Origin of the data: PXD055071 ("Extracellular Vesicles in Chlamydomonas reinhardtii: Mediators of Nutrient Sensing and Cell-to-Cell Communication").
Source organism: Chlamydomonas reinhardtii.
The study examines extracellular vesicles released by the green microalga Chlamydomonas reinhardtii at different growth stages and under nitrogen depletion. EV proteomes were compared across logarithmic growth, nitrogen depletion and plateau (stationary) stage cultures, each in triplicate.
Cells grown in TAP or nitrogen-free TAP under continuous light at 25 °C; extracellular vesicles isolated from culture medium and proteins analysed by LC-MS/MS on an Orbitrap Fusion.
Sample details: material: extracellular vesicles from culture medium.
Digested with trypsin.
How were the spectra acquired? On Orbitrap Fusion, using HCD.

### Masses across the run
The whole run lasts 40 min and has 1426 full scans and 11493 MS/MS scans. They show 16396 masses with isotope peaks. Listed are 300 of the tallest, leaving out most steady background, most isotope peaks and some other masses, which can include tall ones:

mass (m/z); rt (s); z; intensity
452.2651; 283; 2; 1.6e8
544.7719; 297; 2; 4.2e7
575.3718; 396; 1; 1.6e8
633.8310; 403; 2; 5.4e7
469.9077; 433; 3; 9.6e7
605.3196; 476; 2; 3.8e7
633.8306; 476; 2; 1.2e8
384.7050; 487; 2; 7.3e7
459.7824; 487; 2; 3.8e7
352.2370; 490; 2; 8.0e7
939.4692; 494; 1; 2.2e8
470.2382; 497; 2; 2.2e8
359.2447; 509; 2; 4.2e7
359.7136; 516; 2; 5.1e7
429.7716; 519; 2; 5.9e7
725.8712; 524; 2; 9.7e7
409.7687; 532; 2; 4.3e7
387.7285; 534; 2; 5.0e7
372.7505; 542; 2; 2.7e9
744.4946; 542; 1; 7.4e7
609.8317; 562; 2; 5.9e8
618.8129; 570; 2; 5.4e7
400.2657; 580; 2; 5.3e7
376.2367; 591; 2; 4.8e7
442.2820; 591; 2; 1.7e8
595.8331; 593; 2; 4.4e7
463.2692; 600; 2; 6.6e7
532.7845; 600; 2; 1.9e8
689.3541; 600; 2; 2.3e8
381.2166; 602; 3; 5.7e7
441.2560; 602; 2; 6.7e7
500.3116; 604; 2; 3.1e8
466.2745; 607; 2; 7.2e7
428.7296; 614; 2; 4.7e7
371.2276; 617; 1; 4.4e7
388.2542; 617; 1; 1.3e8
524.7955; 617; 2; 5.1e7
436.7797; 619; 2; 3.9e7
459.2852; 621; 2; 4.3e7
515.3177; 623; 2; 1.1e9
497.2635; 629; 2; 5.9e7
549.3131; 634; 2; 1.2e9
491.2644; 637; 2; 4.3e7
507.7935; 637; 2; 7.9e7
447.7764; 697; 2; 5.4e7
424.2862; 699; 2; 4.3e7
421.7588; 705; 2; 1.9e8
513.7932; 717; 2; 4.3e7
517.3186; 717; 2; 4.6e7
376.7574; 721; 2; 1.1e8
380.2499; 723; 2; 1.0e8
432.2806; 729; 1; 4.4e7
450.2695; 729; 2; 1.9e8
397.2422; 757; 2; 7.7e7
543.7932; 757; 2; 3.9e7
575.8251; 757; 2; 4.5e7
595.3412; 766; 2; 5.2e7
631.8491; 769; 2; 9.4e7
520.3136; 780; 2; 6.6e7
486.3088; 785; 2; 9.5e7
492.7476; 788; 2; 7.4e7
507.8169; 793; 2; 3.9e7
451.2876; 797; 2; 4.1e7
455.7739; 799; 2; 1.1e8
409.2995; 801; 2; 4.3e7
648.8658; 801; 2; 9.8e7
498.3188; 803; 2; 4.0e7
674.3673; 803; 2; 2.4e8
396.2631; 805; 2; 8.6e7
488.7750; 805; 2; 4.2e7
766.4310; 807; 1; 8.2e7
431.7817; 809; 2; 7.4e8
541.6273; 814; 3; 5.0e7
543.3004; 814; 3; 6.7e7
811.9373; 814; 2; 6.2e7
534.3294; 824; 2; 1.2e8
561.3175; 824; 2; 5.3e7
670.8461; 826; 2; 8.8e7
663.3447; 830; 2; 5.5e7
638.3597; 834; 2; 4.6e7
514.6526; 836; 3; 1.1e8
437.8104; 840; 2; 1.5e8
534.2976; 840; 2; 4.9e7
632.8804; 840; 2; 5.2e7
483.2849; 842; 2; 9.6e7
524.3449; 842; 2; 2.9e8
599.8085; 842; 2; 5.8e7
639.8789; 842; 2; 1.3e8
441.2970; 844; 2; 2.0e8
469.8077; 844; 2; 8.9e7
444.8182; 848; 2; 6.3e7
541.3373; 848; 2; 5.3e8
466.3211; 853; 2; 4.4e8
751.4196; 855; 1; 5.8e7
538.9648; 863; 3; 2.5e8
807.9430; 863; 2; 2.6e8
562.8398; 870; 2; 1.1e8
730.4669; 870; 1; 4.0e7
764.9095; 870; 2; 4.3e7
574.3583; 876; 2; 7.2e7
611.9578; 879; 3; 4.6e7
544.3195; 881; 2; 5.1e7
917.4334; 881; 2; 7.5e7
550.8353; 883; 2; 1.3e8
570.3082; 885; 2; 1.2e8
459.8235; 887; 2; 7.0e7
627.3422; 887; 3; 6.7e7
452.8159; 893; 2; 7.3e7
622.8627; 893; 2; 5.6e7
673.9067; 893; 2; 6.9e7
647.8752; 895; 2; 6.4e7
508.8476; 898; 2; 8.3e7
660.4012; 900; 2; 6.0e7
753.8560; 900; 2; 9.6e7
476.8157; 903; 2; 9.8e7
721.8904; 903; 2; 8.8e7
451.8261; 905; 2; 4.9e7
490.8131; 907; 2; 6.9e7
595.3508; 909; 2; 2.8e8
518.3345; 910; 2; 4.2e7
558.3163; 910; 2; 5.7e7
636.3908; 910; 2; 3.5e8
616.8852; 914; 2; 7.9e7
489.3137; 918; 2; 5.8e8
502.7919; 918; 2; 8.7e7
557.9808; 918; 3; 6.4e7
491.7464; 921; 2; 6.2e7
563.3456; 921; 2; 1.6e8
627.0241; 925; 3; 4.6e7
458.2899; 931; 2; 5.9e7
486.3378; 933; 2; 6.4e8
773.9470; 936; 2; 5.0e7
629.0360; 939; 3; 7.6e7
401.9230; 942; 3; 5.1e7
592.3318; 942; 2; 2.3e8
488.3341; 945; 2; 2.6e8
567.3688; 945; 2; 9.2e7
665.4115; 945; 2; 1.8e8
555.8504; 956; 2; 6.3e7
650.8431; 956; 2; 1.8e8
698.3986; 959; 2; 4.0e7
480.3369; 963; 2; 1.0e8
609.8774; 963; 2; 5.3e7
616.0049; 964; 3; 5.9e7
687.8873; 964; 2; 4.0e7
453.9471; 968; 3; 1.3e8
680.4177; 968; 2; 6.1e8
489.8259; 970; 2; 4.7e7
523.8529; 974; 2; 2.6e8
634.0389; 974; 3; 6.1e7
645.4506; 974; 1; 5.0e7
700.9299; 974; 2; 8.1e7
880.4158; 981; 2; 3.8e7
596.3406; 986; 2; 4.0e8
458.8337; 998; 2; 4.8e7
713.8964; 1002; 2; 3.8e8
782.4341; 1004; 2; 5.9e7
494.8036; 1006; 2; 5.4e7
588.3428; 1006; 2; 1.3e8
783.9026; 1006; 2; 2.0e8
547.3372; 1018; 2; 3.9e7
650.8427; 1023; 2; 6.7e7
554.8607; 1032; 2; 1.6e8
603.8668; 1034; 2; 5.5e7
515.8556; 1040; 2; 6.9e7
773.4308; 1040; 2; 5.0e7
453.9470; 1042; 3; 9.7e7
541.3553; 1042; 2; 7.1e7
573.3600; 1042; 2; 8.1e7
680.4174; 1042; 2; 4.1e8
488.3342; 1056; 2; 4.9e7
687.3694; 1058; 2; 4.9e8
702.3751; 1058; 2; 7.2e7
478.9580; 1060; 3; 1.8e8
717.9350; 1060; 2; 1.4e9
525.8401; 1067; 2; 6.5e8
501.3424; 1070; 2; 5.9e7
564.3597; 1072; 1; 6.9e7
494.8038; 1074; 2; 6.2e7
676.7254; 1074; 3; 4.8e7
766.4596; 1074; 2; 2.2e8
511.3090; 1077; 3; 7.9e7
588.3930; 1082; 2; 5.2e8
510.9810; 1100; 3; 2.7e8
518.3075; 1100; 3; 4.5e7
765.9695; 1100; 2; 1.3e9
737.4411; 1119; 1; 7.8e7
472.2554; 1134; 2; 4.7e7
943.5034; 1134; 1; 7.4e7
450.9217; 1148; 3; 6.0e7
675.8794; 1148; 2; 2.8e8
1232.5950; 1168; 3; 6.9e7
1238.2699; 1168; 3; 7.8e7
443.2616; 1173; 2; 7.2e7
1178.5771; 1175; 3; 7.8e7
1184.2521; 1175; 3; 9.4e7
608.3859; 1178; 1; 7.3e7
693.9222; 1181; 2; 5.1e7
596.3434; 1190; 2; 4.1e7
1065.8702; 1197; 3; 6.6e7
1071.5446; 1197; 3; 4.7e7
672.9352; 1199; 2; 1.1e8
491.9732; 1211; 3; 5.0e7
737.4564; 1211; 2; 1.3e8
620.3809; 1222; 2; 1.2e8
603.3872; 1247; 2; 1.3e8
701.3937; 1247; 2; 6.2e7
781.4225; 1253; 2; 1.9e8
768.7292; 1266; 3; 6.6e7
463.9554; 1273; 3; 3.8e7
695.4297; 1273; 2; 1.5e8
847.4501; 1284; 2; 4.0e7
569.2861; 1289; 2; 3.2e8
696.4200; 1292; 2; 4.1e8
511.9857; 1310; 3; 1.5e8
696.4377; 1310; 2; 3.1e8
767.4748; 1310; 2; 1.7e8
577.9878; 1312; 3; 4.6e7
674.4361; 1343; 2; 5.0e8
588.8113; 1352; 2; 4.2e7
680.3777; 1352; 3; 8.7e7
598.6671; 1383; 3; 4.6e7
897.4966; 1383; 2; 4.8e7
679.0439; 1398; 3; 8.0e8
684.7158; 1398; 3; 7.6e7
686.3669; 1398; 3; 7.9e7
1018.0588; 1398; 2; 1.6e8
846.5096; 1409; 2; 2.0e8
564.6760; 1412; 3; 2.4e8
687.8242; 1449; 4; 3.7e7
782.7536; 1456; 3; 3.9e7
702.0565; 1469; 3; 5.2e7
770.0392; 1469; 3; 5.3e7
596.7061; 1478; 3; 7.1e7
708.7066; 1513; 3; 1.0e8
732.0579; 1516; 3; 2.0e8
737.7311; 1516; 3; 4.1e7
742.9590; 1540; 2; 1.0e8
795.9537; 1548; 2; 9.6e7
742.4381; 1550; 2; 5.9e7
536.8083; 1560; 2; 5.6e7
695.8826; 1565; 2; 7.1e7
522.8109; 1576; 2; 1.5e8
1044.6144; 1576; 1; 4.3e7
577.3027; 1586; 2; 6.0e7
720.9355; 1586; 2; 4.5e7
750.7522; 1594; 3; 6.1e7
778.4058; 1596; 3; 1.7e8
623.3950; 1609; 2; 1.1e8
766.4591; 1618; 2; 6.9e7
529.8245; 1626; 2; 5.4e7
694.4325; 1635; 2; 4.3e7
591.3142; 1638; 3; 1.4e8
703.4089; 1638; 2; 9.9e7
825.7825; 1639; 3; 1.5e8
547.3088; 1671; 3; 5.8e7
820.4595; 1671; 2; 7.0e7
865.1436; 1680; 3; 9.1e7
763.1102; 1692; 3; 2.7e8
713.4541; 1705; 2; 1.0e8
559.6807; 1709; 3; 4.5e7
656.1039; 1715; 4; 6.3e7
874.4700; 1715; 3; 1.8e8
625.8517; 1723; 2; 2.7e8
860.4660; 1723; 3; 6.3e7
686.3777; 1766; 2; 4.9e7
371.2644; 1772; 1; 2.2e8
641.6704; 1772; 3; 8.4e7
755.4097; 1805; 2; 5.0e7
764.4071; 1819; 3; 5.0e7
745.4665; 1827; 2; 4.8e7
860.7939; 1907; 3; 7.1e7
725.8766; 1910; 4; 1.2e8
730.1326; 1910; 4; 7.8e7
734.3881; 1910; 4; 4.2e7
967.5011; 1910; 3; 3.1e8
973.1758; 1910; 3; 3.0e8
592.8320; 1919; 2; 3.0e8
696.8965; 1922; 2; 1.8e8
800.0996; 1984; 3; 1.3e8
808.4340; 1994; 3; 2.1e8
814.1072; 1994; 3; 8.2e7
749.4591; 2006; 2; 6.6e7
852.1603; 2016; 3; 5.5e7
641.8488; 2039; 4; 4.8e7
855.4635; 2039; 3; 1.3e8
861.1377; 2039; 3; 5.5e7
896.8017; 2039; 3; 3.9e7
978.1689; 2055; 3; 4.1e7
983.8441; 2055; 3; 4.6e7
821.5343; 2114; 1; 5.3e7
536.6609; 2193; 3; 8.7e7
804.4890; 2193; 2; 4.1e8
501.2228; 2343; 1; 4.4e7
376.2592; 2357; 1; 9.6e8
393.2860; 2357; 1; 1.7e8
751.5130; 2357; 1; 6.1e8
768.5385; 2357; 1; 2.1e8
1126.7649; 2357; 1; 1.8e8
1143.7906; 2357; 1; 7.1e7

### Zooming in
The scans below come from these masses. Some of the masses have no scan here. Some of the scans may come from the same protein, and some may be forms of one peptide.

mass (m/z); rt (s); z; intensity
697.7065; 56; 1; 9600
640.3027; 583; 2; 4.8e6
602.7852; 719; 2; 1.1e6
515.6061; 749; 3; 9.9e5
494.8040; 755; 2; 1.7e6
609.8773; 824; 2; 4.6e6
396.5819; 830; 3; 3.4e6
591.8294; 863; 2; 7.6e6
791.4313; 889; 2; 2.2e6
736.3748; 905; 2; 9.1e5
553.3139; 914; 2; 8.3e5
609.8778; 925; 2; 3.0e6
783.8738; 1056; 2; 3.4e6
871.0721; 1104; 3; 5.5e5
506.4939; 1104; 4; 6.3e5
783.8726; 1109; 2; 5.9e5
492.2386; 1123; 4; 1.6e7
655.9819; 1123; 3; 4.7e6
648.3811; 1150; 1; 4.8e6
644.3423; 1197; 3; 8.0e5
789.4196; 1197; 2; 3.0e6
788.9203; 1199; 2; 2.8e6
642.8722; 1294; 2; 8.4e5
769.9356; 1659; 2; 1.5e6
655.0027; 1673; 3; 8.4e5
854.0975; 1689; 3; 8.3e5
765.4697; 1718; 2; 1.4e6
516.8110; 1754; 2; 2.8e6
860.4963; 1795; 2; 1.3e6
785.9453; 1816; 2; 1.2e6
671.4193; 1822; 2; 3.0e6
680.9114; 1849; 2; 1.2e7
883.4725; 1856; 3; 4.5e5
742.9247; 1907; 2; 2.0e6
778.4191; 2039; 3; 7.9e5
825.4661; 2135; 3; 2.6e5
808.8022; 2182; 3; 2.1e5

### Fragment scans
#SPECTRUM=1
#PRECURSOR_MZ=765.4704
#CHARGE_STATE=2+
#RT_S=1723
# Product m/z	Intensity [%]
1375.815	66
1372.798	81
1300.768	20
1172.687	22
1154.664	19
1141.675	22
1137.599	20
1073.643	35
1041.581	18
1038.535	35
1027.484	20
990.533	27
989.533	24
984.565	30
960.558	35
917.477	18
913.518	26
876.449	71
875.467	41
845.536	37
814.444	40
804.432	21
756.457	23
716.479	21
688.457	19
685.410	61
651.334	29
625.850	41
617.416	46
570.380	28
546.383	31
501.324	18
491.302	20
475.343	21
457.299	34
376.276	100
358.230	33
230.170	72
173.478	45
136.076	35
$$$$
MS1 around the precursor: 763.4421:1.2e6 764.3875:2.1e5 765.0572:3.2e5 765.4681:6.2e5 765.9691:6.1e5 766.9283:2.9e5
Peptide call: (+229.16)-GAVLDEVAGLK(+229.16) - 0.99
Protein: SF-assemblin (Q39618)
Ion assignments:
230.170: tag ion
358.230: b2
376.276: y1
457.299: b3
546.383: y3
570.380: b4
617.416: y4
685.410: b5
716.479: y5
756.457: prec-18^2
814.444: b6
845.536: y6
913.518: b7
960.558: y7
984.565: b8
1041.581: b9
1073.643: y8
1154.664: b10

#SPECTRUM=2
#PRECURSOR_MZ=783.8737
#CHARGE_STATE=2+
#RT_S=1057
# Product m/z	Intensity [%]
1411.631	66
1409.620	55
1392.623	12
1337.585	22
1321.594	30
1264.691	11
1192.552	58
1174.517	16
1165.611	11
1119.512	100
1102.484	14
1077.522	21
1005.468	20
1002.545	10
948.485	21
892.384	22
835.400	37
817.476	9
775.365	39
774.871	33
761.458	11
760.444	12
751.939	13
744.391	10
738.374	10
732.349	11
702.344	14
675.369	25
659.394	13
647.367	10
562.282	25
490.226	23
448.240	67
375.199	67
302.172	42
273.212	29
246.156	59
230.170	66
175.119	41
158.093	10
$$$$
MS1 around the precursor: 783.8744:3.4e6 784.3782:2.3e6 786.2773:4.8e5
Peptide call: (+229.16)-W(+31.99)NLC(+57.02)LEDEAR - 0.90
Protein: Uncharacterized protein (CHLRE_11g475150v5, A8JFQ9)
Ion assignments:
158.093: y1-17
175.119: y1
230.170: tag ion
246.156: y2
375.199: y3
448.240: b1
490.226: y4
562.282: b2
647.367: a3
675.369: b3
732.349: y6
774.871: prec-18^2
775.365: prec-17^2
835.400: b4
892.384: y7
948.485: b5
1005.468: y8
1077.522: b6
1102.484: y9-17
1119.512: y9
1192.552: b7
1321.594: b8
1392.623: b9

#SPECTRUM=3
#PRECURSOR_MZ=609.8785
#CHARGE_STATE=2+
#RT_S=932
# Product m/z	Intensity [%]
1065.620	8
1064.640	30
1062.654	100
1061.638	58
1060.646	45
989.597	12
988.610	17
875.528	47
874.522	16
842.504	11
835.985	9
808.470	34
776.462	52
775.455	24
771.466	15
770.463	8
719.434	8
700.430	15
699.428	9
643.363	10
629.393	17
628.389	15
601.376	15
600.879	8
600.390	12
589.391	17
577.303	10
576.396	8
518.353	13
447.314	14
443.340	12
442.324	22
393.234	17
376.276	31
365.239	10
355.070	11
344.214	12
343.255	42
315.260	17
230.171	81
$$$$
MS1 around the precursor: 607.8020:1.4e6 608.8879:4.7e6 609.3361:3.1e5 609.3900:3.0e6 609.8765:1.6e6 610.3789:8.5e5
Peptide call: (+229.16)-NVAESLK(+229.16) - 0.50
Protein: Clathrin adaptor alpha/beta/gamma-adaptin appendage Ig-like subdomain domain-containing protein (CHLRE_12g488850v5, A0A2K3D282), if the peptide is right
Ion assignments:
230.171: tag ion
344.214: b1
376.276: y1
576.396: y3
600.879: prec-18^2
643.363: b4
776.462: y5
875.528: y6

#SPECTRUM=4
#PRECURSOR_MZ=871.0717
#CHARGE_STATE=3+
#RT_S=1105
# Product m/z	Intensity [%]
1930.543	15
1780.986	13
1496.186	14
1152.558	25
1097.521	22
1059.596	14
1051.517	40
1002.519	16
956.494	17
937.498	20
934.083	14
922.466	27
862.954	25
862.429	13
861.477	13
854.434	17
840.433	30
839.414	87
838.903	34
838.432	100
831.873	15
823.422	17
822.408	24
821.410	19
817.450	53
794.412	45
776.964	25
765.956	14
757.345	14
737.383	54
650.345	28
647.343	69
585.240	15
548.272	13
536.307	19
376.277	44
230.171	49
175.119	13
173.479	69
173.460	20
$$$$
Peptide call: (+229.16)-GC(+57.02)TVFQETGTGM(+15.99)C(+57.02)VTSNC(+57.02)K(+229.16) - 0.99
Protein: Peptidase M43 pregnancy-associated plasma-A domain-containing protein (CHLRE_09g391801v5, A0A2K3DE90)
Ion assignments:
230.171: tag ion
376.277: y1
536.307: y2
548.272: b3
647.343: b4
650.345: y3
737.383: y4
794.412: b5
821.410: y5-17
838.432: y5
922.466: b6
937.498: y6
1051.517: b7
1097.521: y7
1152.558: b8

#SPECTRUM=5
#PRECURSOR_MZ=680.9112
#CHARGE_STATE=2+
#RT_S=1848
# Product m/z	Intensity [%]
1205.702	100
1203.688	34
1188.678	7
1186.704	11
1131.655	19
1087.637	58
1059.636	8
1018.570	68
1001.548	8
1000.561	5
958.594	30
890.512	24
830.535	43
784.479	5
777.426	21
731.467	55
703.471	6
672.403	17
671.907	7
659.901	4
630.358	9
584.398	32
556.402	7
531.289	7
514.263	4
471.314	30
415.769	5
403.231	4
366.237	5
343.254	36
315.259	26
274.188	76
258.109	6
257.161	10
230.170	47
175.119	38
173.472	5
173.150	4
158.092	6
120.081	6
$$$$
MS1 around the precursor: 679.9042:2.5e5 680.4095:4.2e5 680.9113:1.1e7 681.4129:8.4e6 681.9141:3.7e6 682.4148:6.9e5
Peptide call: (+229.16)-IQLFVQEVR - 0.99
Protein: Peptidase M43 pregnancy-associated plasma-A domain-containing protein (CHLRE_09g391801v5, A0A2K3DE90)
Ion assignments:
120.081: immonium F
158.092: y1-17
175.119: y1
230.170: tag ion
257.161: y2-17
258.109: internal-QE
274.188: y2
315.259: a1
343.254: b1
403.231: y3
471.314: b2
514.263: y4-17
531.289: y4
556.402: a3
584.398: b3
630.358: y5
671.907: prec-18^2
672.403: prec-17^2
703.471: a4
731.467: b4
777.426: y6
830.535: b5
890.512: y7
958.594: b6
1000.561: y8-18
1001.548: y8-17
1018.570: y8
1059.636: a7
1087.637: b7
1186.704: b8

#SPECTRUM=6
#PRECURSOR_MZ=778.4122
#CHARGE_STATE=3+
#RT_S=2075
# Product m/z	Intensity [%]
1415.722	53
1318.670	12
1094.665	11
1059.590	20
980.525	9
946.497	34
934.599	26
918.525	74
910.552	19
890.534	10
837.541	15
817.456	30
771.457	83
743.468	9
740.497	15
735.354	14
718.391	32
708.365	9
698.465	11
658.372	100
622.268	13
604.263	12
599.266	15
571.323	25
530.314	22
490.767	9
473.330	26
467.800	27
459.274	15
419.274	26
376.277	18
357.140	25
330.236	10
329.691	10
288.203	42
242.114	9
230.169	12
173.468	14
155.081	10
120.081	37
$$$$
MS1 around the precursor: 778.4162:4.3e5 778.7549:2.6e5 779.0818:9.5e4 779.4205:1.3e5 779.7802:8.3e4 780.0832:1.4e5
Peptide call: (+229.16)-SAAAQLFPGSDIEVFPADLR - 0.90
Protein: NAD(P)-binding domain-containing protein (CHLRE_03g181250v5, A0A2K3DXT0)
Ion assignments:
120.081: immonium F
155.081: internal-PG
230.169: tag ion
242.114: internal-PGS
288.203: y2
357.140: internal-PGSD
459.274: b3
530.314: b4
571.323: y5
599.266: internal-PGSDIE
658.372: b5
708.365: y13^2
718.391: y6
743.468: a6
771.457: b6
817.456: y7
890.534: a7
918.525: b7
946.497: y8
1059.590: y9
1318.670: y12
1415.722: y13

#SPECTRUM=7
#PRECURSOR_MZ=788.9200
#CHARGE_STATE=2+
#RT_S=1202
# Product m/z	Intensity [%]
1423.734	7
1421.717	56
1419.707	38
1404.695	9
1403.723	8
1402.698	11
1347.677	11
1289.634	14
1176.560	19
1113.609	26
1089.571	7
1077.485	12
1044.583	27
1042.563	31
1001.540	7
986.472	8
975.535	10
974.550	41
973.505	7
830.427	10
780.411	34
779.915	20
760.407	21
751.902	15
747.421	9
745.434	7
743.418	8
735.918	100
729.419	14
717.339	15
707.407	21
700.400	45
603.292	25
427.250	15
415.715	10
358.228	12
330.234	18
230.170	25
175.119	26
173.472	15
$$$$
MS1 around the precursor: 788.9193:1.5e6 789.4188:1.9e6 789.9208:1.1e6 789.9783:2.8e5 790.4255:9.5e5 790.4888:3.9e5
Peptide call: (+229.16)-GSNDNISC(+57.02)VIIR - 0.99
Protein: protein-serine/threonine phosphatase (CHLRE_12g529150v5, A0A2K3D4N8)
Ion assignments:
175.119: y1
230.170: tag ion
603.292: b4
717.339: b5
729.419: y6-18
747.421: y6
779.915: prec-18^2
780.411: prec-17^2
830.427: b6
974.550: y8
1077.485: b8
1089.571: y9
1176.560: b9
1289.634: b10
1402.698: b11

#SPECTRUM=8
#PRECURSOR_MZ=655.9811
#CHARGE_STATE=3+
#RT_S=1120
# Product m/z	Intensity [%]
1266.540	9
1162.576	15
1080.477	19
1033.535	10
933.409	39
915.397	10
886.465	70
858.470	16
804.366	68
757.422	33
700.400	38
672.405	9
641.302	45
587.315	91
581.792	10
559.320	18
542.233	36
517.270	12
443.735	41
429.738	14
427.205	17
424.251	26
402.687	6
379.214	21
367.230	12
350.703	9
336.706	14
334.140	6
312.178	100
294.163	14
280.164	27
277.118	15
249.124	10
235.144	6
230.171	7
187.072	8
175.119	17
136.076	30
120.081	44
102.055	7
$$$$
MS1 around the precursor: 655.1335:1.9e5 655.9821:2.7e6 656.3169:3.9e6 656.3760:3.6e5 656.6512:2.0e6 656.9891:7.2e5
Peptide call: (+229.16)-HGYIGEFEYVDDHR - 0.99
Protein: Uncharacterized protein (CHLRE_05g234637v5, A8JE07)
Ion assignments:
102.055: immonium E
120.081: immonium F
136.076: immonium Y
175.119: y1
187.072: internal-GE
230.171: tag ion
249.124: internal-EF-28
277.118: internal-EF
294.163: b3^2
312.178: y2
334.140: internal-GEF
350.703: b4^2
367.230: b1
379.214: b5^2
402.687: y6^2
424.251: b2
427.205: y3
443.735: b6^2
517.270: b7^2
542.233: y4
559.320: a3
581.792: b8^2
587.315: b3
641.302: y5
672.405: a4
700.400: b4
757.422: b5
804.366: y6
858.470: a6
886.465: b6
915.397: y7-18
933.409: y7
1033.535: b7
1080.477: y8
1162.576: b8
1266.540: y10

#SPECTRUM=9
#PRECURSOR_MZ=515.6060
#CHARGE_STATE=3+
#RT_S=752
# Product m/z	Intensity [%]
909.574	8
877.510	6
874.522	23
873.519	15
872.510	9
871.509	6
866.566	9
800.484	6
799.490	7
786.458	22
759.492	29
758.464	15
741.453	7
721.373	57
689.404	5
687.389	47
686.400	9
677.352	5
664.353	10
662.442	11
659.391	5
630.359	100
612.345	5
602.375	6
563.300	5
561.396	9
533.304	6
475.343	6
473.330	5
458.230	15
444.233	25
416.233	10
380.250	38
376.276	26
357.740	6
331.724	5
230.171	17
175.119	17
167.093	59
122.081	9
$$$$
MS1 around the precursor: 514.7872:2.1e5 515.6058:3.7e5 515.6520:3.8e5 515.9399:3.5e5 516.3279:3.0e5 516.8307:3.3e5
Peptide call: (+229.16)-ADFTGH(+57.02)PSISAR - 0.90
Protein: Uncharacterized protein (CHLRE_11g475150v5, A8JFQ9)
Ion assignments:
175.119: y1
230.171: tag ion
416.233: b2
458.230: b6^2
533.304: y5
563.300: b3
612.345: y6-18
630.359: y6
664.353: b4
721.373: b5

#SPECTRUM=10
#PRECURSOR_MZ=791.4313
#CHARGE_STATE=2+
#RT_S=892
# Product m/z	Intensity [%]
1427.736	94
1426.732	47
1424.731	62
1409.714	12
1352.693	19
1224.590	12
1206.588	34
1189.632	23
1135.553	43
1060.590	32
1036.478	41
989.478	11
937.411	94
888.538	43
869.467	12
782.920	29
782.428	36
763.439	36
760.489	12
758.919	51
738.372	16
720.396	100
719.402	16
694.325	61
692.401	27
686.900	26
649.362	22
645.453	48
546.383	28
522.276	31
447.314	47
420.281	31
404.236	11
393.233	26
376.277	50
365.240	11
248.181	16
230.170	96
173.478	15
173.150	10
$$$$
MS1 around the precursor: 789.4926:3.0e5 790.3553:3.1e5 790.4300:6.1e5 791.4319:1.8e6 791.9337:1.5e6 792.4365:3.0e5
Peptide call: (+229.16)-YEGDQDVVAK(+229.16) - 0.99
Protein: Peptidase M43 pregnancy-associated plasma-A domain-containing protein (CHLRE_09g391801v5, A0A2K3DE90)
Ion assignments:
230.170: tag ion
365.240: a1
376.277: y1
393.233: b1
447.314: y2
522.276: b2
546.383: y3
645.453: y4
694.325: b4
760.489: y5
782.428: prec-18^2
782.920: prec-17^2
888.538: y6
937.411: b6
1036.478: b7
1060.590: y8
1135.553: b8
1189.632: y9
1206.588: b9

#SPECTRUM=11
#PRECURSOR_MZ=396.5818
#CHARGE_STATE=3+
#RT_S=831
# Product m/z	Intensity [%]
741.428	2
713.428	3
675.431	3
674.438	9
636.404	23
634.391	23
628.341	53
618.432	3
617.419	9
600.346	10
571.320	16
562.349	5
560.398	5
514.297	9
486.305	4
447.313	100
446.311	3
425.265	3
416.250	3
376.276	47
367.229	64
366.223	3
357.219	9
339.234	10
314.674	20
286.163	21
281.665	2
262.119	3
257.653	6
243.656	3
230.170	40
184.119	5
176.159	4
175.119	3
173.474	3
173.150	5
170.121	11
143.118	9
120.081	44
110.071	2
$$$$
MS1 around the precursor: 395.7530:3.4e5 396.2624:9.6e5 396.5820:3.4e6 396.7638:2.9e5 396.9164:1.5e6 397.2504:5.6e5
Peptide call: (+229.16)-HFGGIAK(+229.16) - 0.99
Protein: NAD(P)H dehydrogenase (quinone) (CHLRE_10g456000v5, A8I0H0)
Ion assignments:
110.071: immonium H
120.081: immonium F
184.119: b1^2
230.170: tag ion
257.653: b2^2
262.119: internal-FGG
286.163: b3^2
314.674: b4^2
339.234: a1
367.229: b1
376.276: y1
447.313: y2
486.305: a2
514.297: b2
560.398: y3
571.320: b3
600.346: a4
617.419: y4
628.341: b4
674.438: y5
713.428: a5
741.428: b5

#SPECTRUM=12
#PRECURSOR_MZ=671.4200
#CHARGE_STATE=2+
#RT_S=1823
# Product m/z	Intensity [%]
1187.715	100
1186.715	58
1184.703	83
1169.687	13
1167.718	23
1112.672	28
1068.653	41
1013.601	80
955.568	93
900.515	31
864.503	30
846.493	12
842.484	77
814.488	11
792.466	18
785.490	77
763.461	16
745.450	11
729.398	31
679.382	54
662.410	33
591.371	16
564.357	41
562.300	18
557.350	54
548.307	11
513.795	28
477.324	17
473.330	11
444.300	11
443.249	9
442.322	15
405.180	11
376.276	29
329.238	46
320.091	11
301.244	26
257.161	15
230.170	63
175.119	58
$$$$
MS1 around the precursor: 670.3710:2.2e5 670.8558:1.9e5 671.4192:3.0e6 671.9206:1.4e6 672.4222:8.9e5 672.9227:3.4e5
Peptide call: (+229.16)-VIDDGLLIVR - 0.99
Protein: Peptidyl-prolyl cis-trans isomerase (CHLRE_12g533800v5, A8IVQ7)
Ion assignments:
175.119: y1
230.170: tag ion
257.161: y2-17
301.244: a1
329.238: b1
442.322: b2
557.350: b3
662.410: prec-18^2
729.398: b5
785.490: y7
814.488: a6
842.484: b6
900.515: y8
955.568: b7
1013.601: y9
1068.653: b8
1167.718: b9

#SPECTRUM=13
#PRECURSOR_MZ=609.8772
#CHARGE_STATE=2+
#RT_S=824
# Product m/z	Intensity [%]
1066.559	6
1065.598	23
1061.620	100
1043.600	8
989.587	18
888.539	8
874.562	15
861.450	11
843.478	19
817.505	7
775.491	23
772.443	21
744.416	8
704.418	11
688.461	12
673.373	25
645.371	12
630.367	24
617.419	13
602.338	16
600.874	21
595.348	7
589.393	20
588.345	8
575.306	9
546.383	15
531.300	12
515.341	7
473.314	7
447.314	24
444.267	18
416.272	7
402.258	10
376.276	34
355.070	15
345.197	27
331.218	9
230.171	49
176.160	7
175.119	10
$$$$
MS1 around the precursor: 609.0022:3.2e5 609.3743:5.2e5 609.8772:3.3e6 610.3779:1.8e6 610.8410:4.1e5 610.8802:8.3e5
Peptide call: (+229.16)-DVSAAVAK(+229.16) - 0.98
Protein: Uncharacterized protein (CHLRE_06g251400v5, A8HYN3)
Ion assignments:
230.171: tag ion
345.197: b1
376.276: y1
416.272: a2
444.267: b2
447.314: y2
531.300: b3
546.383: y3
600.874: prec-18^2
602.338: b4
617.419: y4
673.373: b5
688.461: y5
772.443: b6
775.491: y6
843.478: b7
874.562: y7

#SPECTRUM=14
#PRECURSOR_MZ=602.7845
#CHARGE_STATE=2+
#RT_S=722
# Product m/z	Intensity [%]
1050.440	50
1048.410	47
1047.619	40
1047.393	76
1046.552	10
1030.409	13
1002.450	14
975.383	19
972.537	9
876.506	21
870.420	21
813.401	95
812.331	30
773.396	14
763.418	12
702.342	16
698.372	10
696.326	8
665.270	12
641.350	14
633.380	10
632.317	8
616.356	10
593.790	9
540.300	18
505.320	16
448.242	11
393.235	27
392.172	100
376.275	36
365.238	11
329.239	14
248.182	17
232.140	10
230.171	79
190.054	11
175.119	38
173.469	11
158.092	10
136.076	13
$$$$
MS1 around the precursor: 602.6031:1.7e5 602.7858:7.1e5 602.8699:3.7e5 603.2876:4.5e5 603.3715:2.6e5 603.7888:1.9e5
Peptide call: (+229.16)-YFTGDGC(+57.02)R - 0.99
Protein: Acetyl-coenzyme A synthetase (CHLRE_07g353450v5, A8JFR9)
Ion assignments:
136.076: immonium Y
158.092: y1-17
175.119: y1
230.171: tag ion
365.238: a1
392.172: y3
393.235: b1
540.300: b2
641.350: b3
665.270: y6
698.372: b4
812.331: y7
813.401: b5
870.420: b6

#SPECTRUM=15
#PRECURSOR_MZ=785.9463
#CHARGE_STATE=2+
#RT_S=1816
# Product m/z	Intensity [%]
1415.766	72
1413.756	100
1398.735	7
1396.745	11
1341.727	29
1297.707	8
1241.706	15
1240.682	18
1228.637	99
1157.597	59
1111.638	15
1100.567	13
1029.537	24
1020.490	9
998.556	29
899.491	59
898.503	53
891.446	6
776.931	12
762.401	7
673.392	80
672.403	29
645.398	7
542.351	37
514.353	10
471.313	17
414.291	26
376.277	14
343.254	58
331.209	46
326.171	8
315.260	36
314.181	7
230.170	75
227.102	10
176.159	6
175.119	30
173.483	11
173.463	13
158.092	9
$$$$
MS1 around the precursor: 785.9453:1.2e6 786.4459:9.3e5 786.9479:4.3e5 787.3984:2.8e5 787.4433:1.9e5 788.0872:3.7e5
Peptide call: (+229.16)-LAGAMPEVLEGVR - 0.99
Protein: Clathrin adaptor alpha/beta/gamma-adaptin appendage Ig-like subdomain domain-containing protein (CHLRE_12g488850v5, A0A2K3D282)
Ion assignments:
158.092: y1-17
175.119: y1
227.102: internal-PE
230.170: tag ion
314.181: y3-17
315.260: a1
326.171: internal-PEV
331.209: y3
343.254: b1
414.291: b2
471.313: b3
514.353: a4
542.351: b4
645.398: a5
672.403: y6
673.392: b5
898.503: y8
899.491: b7
998.556: b8
1029.537: y9
1111.638: b9
1157.597: y11
1228.637: y12
1240.682: b10
1297.707: b11

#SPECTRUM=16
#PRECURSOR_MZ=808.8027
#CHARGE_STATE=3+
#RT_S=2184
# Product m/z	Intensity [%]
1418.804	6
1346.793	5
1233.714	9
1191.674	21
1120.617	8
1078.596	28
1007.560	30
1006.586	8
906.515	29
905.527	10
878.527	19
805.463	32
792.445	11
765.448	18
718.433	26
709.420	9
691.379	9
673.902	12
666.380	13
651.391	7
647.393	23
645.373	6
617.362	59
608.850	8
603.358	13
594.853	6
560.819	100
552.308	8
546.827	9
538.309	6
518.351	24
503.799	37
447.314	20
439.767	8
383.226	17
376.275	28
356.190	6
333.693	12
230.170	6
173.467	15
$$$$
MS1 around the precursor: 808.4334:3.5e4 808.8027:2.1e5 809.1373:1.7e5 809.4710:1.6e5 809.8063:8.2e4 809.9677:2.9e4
Peptide call: (+229.16)-ALHDVLQNIIATTSAEAAK(+229.16) - 0.99
Protein: Clathrin adaptor alpha/beta/gamma-adaptin appendage Ig-like subdomain domain-containing protein (CHLRE_12g488850v5, A0A2K3D282)
Ion assignments:
230.170: tag ion
333.693: b4^2
356.190: internal-LQN
376.275: y1
383.226: b5^2
439.767: b6^2
447.314: y2
503.799: b7^2
518.351: y3
552.308: b8-17^2
560.819: b8^2
608.850: b9-17^2
617.362: b9^2
647.393: y4
666.380: b4
673.902: b10^2
709.420: b11^2
718.433: y5
765.448: b5
805.463: y6
878.527: b6
906.515: y7
1006.586: b7
1007.560: y8
1078.596: y9
1120.617: b8
1191.674: y10
1233.714: b9
1346.793: b10
1418.804: y12

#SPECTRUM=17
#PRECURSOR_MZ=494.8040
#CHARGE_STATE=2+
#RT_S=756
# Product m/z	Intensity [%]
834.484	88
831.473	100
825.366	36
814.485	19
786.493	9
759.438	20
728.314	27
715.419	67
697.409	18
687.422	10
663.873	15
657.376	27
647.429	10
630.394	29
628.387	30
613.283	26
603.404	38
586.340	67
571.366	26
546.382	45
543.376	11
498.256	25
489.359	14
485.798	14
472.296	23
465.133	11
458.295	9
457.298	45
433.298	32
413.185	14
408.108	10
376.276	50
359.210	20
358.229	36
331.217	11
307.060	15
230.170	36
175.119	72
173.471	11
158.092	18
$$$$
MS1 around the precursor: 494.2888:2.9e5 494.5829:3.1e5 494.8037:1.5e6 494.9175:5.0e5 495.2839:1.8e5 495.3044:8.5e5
Peptide call: (+229.16)-ELVGSVR - 0.95
Protein: a variant or close relative of Acetyl-coenzyme A synthetase (CHLRE_07g353450v5, A8JFR9)
Ion assignments:
158.092: y1-17
175.119: y1
230.170: tag ion
331.217: a1
359.210: b1
472.296: b2
485.798: prec-18^2
543.376: a3
571.366: b3
628.387: b4
630.394: y6
687.422: a5
697.409: b5-18
715.419: b5
786.493: a6
814.485: b6

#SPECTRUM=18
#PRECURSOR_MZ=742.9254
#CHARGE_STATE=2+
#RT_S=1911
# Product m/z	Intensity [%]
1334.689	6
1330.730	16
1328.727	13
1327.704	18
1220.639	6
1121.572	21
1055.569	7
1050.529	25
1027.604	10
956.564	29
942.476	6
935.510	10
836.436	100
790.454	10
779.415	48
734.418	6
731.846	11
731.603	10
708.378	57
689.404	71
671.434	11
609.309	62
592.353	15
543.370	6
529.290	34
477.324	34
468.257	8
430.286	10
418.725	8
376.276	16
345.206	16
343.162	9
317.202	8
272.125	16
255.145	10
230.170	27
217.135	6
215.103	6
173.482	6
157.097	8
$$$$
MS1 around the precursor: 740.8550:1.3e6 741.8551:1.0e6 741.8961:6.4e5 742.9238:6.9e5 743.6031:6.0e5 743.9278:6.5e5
Peptide call: (+229.16)-SLLQLGDAWPR - 0.99
Protein: Acetyl-coenzyme A synthetase (CHLRE_07g353450v5, A8JFR9)
Ion assignments:
230.170: tag ion
255.145: y2-17
317.202: b1
430.286: b2
529.290: y4
543.370: b3
671.434: b4
734.418: prec-17^2
942.476: y8
956.564: b7
1027.604: b8
1055.569: y9

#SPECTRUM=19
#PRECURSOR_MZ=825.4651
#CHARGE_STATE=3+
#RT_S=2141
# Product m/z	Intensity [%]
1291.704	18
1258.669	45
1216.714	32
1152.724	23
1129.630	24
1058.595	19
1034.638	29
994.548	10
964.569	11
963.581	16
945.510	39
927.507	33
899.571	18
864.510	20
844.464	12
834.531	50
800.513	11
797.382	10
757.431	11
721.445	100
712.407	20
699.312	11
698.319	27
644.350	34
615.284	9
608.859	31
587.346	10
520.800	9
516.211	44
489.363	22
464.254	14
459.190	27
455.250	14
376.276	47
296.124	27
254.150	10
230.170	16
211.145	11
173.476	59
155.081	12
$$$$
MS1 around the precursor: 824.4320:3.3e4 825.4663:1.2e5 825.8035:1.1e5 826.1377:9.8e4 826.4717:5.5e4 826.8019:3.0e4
Peptide call: (+229.16)-ELGDISTLAEPGVVDM(+15.99)LIK(+229.16) - 0.99
Protein: Acetyl-coenzyme A synthetase (CHLRE_07g353450v5, A8JFR9)
Ion assignments:
230.170: tag ion
254.150: internal-PGV
376.276: y1
489.363: y2
608.859: y9^2
615.284: internal-PGVVDM(+15.99)
644.350: b4
757.431: b5
800.513: y5-64
844.464: b6
864.510: y5
927.507: b7-18
945.510: b7
963.581: y6
1058.595: b8
1129.630: b9
1152.724: y9-64
1216.714: y9
1258.669: b10

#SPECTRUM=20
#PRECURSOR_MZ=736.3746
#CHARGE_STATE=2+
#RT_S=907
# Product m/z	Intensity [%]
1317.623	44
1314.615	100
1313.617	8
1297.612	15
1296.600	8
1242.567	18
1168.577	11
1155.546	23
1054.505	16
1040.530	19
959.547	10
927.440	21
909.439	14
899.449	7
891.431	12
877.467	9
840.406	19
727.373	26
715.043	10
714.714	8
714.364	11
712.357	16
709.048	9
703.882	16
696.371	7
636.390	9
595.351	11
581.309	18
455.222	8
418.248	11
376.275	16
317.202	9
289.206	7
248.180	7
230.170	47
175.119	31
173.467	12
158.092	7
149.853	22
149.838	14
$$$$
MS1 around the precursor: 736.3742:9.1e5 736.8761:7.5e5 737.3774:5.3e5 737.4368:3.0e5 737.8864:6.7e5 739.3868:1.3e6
Peptide call: (+229.16)-STYMQSLQER - 0.99
Protein: Uncharacterized protein (CHLRE_06g251400v5, A8HYN3)
Ion assignments:
158.092: y1-17
175.119: y1
230.170: tag ion
289.206: a1
317.202: b1
418.248: b2
581.309: b3
712.357: b4
727.373: prec-18^2
840.406: b5
891.431: y7
899.449: a6
909.439: b6-18
927.440: b6
1040.530: b7
1054.505: y8
1155.546: y9
1168.577: b8
1297.612: b9

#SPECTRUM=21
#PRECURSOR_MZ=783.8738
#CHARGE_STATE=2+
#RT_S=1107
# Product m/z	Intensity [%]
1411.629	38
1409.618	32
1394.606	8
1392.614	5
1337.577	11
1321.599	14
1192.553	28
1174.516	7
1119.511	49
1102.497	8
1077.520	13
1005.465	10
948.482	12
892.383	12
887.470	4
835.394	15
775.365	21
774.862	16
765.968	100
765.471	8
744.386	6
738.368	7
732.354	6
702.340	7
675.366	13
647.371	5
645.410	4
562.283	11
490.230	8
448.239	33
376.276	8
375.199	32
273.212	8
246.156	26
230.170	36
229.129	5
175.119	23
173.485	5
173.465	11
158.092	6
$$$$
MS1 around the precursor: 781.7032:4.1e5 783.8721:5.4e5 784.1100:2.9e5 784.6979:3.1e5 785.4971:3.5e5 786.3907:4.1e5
The same precursor as scan 2. Recurring here: that scan's y1, y2, y3, y4, y6, y7, y8 and y9.
Peptide call: (+229.16)-W(+31.99)NLC(+57.02)LEDEAR - 0.90
Protein: Uncharacterized protein (CHLRE_11g475150v5, A8JFQ9)
Ion assignments:
158.092: y1-17
175.119: y1
229.129: y2-17
230.170: tag ion
246.156: y2
375.199: y3
448.239: b1
490.230: y4
562.283: b2
647.371: a3
675.366: b3
732.354: y6
774.862: prec-18^2
775.365: prec-17^2
835.394: b4
892.383: y7
948.482: b5
1005.465: y8
1077.520: b6
1119.511: y9
1192.553: b7
1321.599: b8

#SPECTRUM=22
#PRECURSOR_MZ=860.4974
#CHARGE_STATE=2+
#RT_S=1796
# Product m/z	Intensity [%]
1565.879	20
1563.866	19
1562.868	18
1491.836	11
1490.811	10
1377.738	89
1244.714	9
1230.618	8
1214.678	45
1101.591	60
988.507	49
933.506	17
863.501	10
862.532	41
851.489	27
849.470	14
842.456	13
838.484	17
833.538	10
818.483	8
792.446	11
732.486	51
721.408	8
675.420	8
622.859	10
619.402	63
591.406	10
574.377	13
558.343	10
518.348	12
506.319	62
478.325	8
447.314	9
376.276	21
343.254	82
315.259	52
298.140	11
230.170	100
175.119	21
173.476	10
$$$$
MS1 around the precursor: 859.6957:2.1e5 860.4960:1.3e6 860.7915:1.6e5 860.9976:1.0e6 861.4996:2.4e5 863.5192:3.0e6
Peptide call: (+229.16)-IYLLEPTNATLSR - 0.95
Protein: Clathrin adaptor alpha/beta/gamma-adaptin appendage Ig-like subdomain domain-containing protein (CHLRE_12g488850v5, A0A2K3D282)
Ion assignments:
175.119: y1
230.170: tag ion
315.259: a1
343.254: b1
478.325: a2
506.319: b2
591.406: a3
619.402: b3
732.486: b4
851.489: prec-18^2
988.507: y9
1101.591: y10
1214.678: y11
1244.714: b9
1377.738: y12

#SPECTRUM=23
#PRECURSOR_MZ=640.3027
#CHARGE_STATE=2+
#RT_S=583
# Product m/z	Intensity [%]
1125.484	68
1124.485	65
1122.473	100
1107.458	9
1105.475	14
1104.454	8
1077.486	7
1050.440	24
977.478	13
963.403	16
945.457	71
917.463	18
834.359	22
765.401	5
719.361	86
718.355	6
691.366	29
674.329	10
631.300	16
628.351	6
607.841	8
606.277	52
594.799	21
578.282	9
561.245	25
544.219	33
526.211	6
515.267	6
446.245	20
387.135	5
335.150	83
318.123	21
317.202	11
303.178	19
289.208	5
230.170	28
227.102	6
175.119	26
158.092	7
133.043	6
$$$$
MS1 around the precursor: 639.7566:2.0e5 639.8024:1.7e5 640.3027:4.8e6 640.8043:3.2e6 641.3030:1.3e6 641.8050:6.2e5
Peptide call: (+229.16)-SEC(+57.02)LPEC(+57.02)R - 0.99
Protein: Dienelactone hydrolase domain-containing protein (CHLRE_06g258600v5, A0A2K3DMK7)
Ion assignments:
133.043: immonium C(cam)
158.092: y1-17
175.119: y1
227.102: internal-PE
230.170: tag ion
289.208: a1
317.202: b1
318.123: y2-17
335.150: y2
387.135: internal-PEC(+57.02)
446.245: b2
544.219: y4-17
561.245: y4
578.282: a3
606.277: b3
631.300: prec-18^2
674.329: y5
691.366: a4
719.361: b4
834.359: y6
917.463: a6
945.457: b6
963.403: y7

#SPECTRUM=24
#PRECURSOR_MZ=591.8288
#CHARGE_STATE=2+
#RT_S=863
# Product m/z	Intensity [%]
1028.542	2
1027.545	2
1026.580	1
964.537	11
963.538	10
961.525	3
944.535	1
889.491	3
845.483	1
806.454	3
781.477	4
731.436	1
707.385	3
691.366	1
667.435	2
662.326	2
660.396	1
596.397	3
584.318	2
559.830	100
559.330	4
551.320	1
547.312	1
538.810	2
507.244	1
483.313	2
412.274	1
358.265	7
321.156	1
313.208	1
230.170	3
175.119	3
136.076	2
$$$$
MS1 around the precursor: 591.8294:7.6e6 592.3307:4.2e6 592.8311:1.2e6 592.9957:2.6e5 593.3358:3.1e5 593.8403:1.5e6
Peptide call: (+229.16)-M(+15.99)VAIANYR - 0.90
Protein: Peptidase M43 pregnancy-associated plasma-A domain-containing protein (CHLRE_09g391801v5, A0A2K3DE90)
Ion assignments:
136.076: immonium Y
175.119: y1
230.170: tag ion
321.156: y2-17
412.274: b2-64
483.313: b3-64
547.312: b3
559.830: prec-64^2
596.397: b4-64
660.396: b4
667.435: b5-64
707.385: y6
731.436: b5
781.477: b6-64
806.454: y7
845.483: b6

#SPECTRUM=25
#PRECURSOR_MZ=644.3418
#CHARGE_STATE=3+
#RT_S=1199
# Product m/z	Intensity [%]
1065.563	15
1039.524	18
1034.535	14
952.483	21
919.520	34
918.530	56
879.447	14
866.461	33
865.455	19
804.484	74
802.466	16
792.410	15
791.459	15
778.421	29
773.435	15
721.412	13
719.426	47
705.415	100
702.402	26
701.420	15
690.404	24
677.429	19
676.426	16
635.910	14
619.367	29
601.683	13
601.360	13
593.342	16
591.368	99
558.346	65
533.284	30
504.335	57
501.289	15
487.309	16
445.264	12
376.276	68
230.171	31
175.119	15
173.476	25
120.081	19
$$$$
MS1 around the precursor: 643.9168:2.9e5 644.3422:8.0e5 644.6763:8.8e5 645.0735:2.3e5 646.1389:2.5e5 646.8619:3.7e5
Peptide call: (+229.16)-TNLFVNM(+15.99)M(+15.99)QSQK(+229.16) - 0.99
Protein: protein-serine/threonine phosphatase (CHLRE_12g529150v5, A0A2K3D4N8)
Ion assignments:
120.081: immonium F
230.171: tag ion
376.276: y1
445.264: b2
487.309: y2-17
504.335: y2
558.346: b3
591.368: y3
701.420: y4-18
702.402: y4-17
705.415: b4
719.426: y4
802.466: y5-64
804.484: b5
866.461: y5
918.530: b6
1065.563: b7

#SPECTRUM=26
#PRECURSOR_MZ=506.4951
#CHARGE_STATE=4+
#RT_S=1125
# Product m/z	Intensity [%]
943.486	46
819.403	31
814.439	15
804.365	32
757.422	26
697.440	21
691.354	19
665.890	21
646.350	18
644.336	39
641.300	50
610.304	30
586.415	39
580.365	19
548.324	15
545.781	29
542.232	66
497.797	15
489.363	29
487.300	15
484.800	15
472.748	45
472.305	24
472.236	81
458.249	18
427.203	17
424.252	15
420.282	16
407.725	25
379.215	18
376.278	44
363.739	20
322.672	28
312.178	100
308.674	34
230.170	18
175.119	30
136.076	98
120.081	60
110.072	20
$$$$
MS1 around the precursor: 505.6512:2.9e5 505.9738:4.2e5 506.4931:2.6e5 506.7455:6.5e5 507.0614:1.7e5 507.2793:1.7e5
Compared with scan 8, the neutral mass is about 57.03 Da heavier. The peaks in common include scan 8's y1, y2, y3, y4, y5 and y6. Shifted by that mass, divided by the ion's charge: that scan's b1 to 424.252, b3 to 644.336, b3^2 to 322.672, b4 to 757.422, b4^2 to 379.215.
Peptide call: (+229.16)-H(+57.02)GYIGEFEYVDDHR - 0.75
Protein: Uncharacterized protein (CHLRE_05g234637v5, A8JE07), if the peptide is right
Ion assignments:
110.072: immonium H
120.081: immonium F
136.076: immonium Y
175.119: y1
230.170: tag ion
312.178: y2
322.672: b3^2
379.215: b4^2
407.725: b5^2
424.252: b1
427.203: y3
542.232: y4
545.781: b7^2
610.304: b8^2
641.300: y5
644.336: b3
757.422: b4
804.365: y6
814.439: b5
943.486: b6

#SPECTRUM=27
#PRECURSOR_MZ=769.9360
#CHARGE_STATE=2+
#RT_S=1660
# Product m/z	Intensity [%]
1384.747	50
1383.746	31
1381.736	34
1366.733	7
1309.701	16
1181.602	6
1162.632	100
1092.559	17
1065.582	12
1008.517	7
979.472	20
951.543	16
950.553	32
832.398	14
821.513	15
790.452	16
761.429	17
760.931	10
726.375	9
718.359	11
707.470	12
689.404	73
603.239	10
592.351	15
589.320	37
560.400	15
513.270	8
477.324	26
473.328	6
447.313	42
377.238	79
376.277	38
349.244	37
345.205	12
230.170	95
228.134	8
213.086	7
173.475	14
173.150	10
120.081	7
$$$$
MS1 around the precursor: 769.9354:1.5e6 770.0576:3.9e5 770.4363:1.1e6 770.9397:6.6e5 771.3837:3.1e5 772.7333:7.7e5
Peptide call: (+229.16)-FPDENFIAK(+229.16) - 0.99
Protein: Peptidyl-prolyl cis-trans isomerase (CHLRE_12g533800v5, A8IVQ7)
Ion assignments:
120.081: immonium F
213.086: internal-PD
230.170: tag ion
349.244: a1
376.277: y1
377.238: b1
447.313: y2
560.400: y3
589.320: b3
603.239: internal-PDENF
707.470: y4
718.359: b4
760.931: prec-18^2
761.429: prec-17^2
821.513: y5
832.398: b5
950.553: y6
979.472: b6
1065.582: y7
1092.559: b7
1162.632: y8

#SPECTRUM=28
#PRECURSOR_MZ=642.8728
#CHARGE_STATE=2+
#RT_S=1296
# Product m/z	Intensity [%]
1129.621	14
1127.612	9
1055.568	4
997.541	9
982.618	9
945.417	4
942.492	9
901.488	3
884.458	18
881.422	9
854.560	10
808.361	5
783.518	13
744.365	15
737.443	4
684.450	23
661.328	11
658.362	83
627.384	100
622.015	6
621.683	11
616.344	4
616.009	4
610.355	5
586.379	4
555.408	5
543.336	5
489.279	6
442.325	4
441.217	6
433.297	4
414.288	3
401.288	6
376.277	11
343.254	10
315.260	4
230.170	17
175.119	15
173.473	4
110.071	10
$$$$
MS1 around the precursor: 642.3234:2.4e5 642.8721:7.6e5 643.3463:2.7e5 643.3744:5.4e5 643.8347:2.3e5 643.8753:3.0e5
Peptide call: (+229.16)-LAEDPEILR - 0.99
Protein: Kinesin motor domain-containing protein (CHLRE_16g660900v5, A0A2K3CTI1)
Ion assignments:
175.119: y1
230.170: tag ion
315.260: a1
343.254: b1
401.288: y3
414.288: b2
543.336: b3
610.355: y5-17
627.384: y5
658.362: b4
884.458: b6
942.492: y8
997.541: b7

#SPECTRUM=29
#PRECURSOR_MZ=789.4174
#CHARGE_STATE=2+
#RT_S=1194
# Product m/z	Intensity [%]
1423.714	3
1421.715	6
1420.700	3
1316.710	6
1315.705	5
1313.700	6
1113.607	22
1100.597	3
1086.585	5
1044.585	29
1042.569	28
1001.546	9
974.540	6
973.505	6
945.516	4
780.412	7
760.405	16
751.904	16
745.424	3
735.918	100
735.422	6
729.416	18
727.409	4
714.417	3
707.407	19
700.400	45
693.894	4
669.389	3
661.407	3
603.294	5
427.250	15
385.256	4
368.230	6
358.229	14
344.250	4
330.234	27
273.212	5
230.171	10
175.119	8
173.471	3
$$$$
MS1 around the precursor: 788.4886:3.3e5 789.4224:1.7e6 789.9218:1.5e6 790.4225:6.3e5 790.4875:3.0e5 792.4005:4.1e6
Peptide call: (+229.16)-GSNDNISC(+57.02)VIIR as its M+1 isotope - 0.30
Protein: protein-serine/threonine phosphatase (CHLRE_12g529150v5, A0A2K3D4N8), if the peptide is right
Ion assignments:
175.119: y1
230.171: tag ion
603.294: b4
729.416: y6-18
780.412: prec-17^2
974.540: y8

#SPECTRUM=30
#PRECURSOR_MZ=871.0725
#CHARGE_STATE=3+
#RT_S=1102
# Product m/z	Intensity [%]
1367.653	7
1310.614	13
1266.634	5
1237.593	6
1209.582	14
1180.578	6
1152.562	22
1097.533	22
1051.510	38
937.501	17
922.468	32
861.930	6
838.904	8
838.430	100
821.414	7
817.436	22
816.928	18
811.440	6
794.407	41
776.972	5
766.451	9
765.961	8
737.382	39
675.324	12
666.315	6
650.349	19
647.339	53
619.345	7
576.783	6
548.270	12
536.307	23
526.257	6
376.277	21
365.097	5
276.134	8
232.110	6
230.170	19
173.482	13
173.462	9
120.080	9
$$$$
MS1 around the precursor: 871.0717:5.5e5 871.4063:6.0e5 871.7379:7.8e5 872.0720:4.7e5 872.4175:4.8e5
Same precursor as scan 4 and at about the same time. Recurring here: that scan's b8, y1, y2, y3, y4, y5, y6 and y7.
Peptide call: (+229.16)-GC(+57.02)TVFQETGTGM(+15.99)C(+57.02)VTSNC(+57.02)K(+229.16) - 0.99
Protein: Peptidase M43 pregnancy-associated plasma-A domain-containing protein (CHLRE_09g391801v5, A0A2K3DE90)
Ion assignments:
120.080: immonium F
230.170: tag ion
276.134: internal-FQ
365.097: internal-GM(+15.99)C(+57.02)
376.277: y1
536.307: y2
548.270: b3
619.345: a4
647.339: b4
650.349: y3
737.382: y4
794.407: b5
838.430: y5
922.468: b6
937.501: y6
1051.510: b7
1097.533: y7
1152.562: b8
1209.582: b9
1237.593: y9-64
1367.653: b11

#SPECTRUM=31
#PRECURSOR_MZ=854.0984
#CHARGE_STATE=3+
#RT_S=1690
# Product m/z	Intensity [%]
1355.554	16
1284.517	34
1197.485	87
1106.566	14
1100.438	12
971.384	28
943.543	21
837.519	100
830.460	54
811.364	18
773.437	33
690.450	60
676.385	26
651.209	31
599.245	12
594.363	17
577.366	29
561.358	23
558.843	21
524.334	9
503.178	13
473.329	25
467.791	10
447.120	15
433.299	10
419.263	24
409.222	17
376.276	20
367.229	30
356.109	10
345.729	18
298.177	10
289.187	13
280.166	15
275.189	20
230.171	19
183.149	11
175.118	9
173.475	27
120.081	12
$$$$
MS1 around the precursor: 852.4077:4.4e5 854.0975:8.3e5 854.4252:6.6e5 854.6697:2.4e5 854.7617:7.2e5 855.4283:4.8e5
Peptide call: (+229.16)-HPLIFPLSAASPEC(+57.02)SAEDAYR - 0.99
Protein: Uncharacterized protein (CHLRE_06g251400v5, A8HYN3)
Ion assignments:
120.081: immonium F
175.118: y1
230.171: tag ion
280.166: internal-PLS-18
289.187: b3^2
298.177: internal-PLS
345.729: b4^2
367.229: b1
409.222: y3
419.263: b5^2
467.791: b6^2
524.334: b7^2
558.843: b8-18^2
577.366: b3
594.363: b9-18^2
599.245: y10^2
690.450: b4
811.364: y7
837.519: b5
971.384: y8
1100.438: y9
1197.485: y10
1284.517: y11
1355.554: y12

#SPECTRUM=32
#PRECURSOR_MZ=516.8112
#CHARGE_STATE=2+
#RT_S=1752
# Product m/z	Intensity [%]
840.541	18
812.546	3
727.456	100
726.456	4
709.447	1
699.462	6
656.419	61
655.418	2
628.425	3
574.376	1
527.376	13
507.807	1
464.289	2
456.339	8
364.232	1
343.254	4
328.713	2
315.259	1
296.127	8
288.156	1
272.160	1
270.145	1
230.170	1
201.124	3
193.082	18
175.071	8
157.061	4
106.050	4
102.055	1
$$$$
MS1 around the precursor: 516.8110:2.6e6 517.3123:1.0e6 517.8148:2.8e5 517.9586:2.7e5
Peptide call: (+229.16)-LLAEALSS - 0.99
Protein: DJ-1/PfpI domain-containing protein (CHLRE_01g004900v5, A0A2K3E4Y8)
Ion assignments:
102.055: immonium E
106.050: y1
175.071: y2-18
193.082: y2
201.124: internal-LS
230.170: tag ion
272.160: internal-ALS
288.156: y3-18
315.259: a1
343.254: b1
456.339: b2
507.807: prec-18^2
527.376: b3
628.425: a4
656.419: b4
699.462: a5
709.447: b5-18
727.456: b5
812.546: a6
840.541: b6

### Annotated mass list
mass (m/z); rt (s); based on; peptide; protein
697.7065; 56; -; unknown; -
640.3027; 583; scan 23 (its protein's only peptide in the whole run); (+229.16)-SEC(+57.02)LPEC(+57.02)R; Dienelactone hydrolase domain-containing protein (A0A2K3DMK7) (rests on one peptide)
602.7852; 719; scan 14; (+229.16)-YFTGDGC(+57.02)R; Acetyl-coenzyme A synthetase (A8JFR9)
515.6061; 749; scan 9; (+229.16)-ADFTGH(+57.02)PSISAR; Uncharacterized protein (A8JFQ9)
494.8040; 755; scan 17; (+229.16)-ELVGSVR; a variant or close relative of Acetyl-coenzyme A synthetase (A8JFR9)
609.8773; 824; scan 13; (+229.16)-DVSAAVAK(+229.16); Uncharacterized protein (A8HYN3)
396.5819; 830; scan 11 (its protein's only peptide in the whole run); (+229.16)-HFGGIAK(+229.16); NAD(P)H dehydrogenase (quinone) (A8I0H0) (rests on one peptide)
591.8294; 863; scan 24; (+229.16)-M(+15.99)VAIANYR; Peptidase M43 pregnancy-associated plasma-A domain-containing protein (A0A2K3DE90)
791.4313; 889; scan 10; (+229.16)-YEGDQDVVAK(+229.16); Peptidase M43 pregnancy-associated plasma-A domain-containing protein (A0A2K3DE90)
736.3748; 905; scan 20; (+229.16)-STYMQSLQER; Uncharacterized protein (A8HYN3)
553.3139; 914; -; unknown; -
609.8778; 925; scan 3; (+229.16)-NVAESLK(+229.16) (only a guess); Clathrin adaptor alpha/beta/gamma-adaptin appendage Ig-like subdomain domain-containing protein (A0A2K3D282), if the peptide is right
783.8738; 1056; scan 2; (+229.16)-W(+31.99)NLC(+57.02)LEDEAR; Uncharacterized protein (A8JFQ9)
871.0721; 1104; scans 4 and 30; (+229.16)-GC(+57.02)TVFQETGTGM(+15.99)C(+57.02)VTSNC(+57.02)K(+229.16); Peptidase M43 pregnancy-associated plasma-A domain-containing protein (A0A2K3DE90)
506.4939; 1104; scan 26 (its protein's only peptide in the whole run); (+229.16)-H(+57.02)GYIGEFEYVDDHR (uncertain); Uncharacterized protein (A8JE07), if the peptide is right (rests on one peptide)
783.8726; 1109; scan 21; (+229.16)-W(+31.99)NLC(+57.02)LEDEAR; Uncharacterized protein (A8JFQ9)
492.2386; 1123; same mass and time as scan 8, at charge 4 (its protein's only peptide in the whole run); (+229.16)-HGYIGEFEYVDDHR; Uncharacterized protein (A8JE07) (rests on one peptide)
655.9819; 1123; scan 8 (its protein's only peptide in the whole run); (+229.16)-HGYIGEFEYVDDHR; Uncharacterized protein (A8JE07) (rests on one peptide)
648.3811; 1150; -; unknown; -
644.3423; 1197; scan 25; (+229.16)-TNLFVNM(+15.99)M(+15.99)QSQK(+229.16); protein-serine/threonine phosphatase (A0A2K3D4N8)
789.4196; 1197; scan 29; (+229.16)-GSNDNISC(+57.02)VIIR as its M+1 isotope (only a guess); protein-serine/threonine phosphatase (A0A2K3D4N8), if the peptide is right
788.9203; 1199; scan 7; (+229.16)-GSNDNISC(+57.02)VIIR; protein-serine/threonine phosphatase (A0A2K3D4N8)
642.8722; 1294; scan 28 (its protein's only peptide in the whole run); (+229.16)-LAEDPEILR; Kinesin motor domain-containing protein (A0A2K3CTI1) (rests on one peptide)
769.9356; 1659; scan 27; (+229.16)-FPDENFIAK(+229.16); Peptidyl-prolyl cis-trans isomerase (A8IVQ7)
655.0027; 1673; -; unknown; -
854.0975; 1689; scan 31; (+229.16)-HPLIFPLSAASPEC(+57.02)SAEDAYR; Uncharacterized protein (A8HYN3)
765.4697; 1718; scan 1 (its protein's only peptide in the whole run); (+229.16)-GAVLDEVAGLK(+229.16); SF-assemblin (Q39618) (rests on one peptide)
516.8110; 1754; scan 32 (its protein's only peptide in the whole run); (+229.16)-LLAEALSS; DJ-1/PfpI domain-containing protein (A0A2K3E4Y8) (rests on one peptide)
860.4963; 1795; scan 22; (+229.16)-IYLLEPTNATLSR; Clathrin adaptor alpha/beta/gamma-adaptin appendage Ig-like subdomain domain-containing protein (A0A2K3D282)
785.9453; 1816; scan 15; (+229.16)-LAGAMPEVLEGVR; Clathrin adaptor alpha/beta/gamma-adaptin appendage Ig-like subdomain domain-containing protein (A0A2K3D282)
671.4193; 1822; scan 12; (+229.16)-VIDDGLLIVR; Peptidyl-prolyl cis-trans isomerase (A8IVQ7)
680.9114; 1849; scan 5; (+229.16)-IQLFVQEVR; Peptidase M43 pregnancy-associated plasma-A domain-containing protein (A0A2K3DE90)
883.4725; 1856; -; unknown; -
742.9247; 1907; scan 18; (+229.16)-SLLQLGDAWPR; Acetyl-coenzyme A synthetase (A8JFR9)
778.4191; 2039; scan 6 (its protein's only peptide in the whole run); (+229.16)-SAAAQLFPGSDIEVFPADLR; NAD(P)-binding domain-containing protein (A0A2K3DXT0) (rests on one peptide)
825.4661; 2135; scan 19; (+229.16)-ELGDISTLAEPGVVDM(+15.99)LIK(+229.16); Acetyl-coenzyme A synthetase (A8JFR9)
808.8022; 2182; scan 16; (+229.16)-ALHDVLQNIIATTSAEAAK(+229.16); Clathrin adaptor alpha/beta/gamma-adaptin appendage Ig-like subdomain domain-containing protein (A0A2K3D282)

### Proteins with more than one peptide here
- Scans 2, 9 and 21: 2 peptides of Uncharacterized protein (CHLRE_11g475150v5, A8JFQ9). These scans cover residues 176-187 and 195-204 of its 361 residues.
- Scans 4, 5, 10, 24 and 30: 4 peptides of Peptidase M43 pregnancy-associated plasma-A domain-containing protein (CHLRE_09g391801v5, A0A2K3DE90). These scans cover residues 150-159, 395-402, 408-416 and 933-951 of its 966 residues.
- Scans 7 and 25: 2 peptides of protein-serine/threonine phosphatase (CHLRE_12g529150v5, A0A2K3D4N8). These scans cover residues 75-86 and 260-271 of its 273 residues. Scan 29 may belong here too.
- Scans 12 and 27: 2 peptides of Peptidyl-prolyl cis-trans isomerase (CHLRE_12g533800v5, A8IVQ7). These scans cover residues 103-111 and 152-161 of its 187 residues.
- Scans 13, 20 and 31: 3 peptides of Uncharacterized protein (CHLRE_06g251400v5, A8HYN3). These scans cover residues 128-137, 466-486 and 572-579 of its 617 residues.
- Scans 14, 17, 18 and 19: 4 peptides of Acetyl-coenzyme A synthetase (CHLRE_07g353450v5, A8JFR9) or of its close relatives.
- Scans 15, 16 and 22: 3 peptides of Clathrin adaptor alpha/beta/gamma-adaptin appendage Ig-like subdomain domain-containing protein (CHLRE_12g488850v5, A0A2K3D282). These scans cover residues 281-299, 374-386 and 564-576 of its 1162 residues. Scan 3 may belong here too.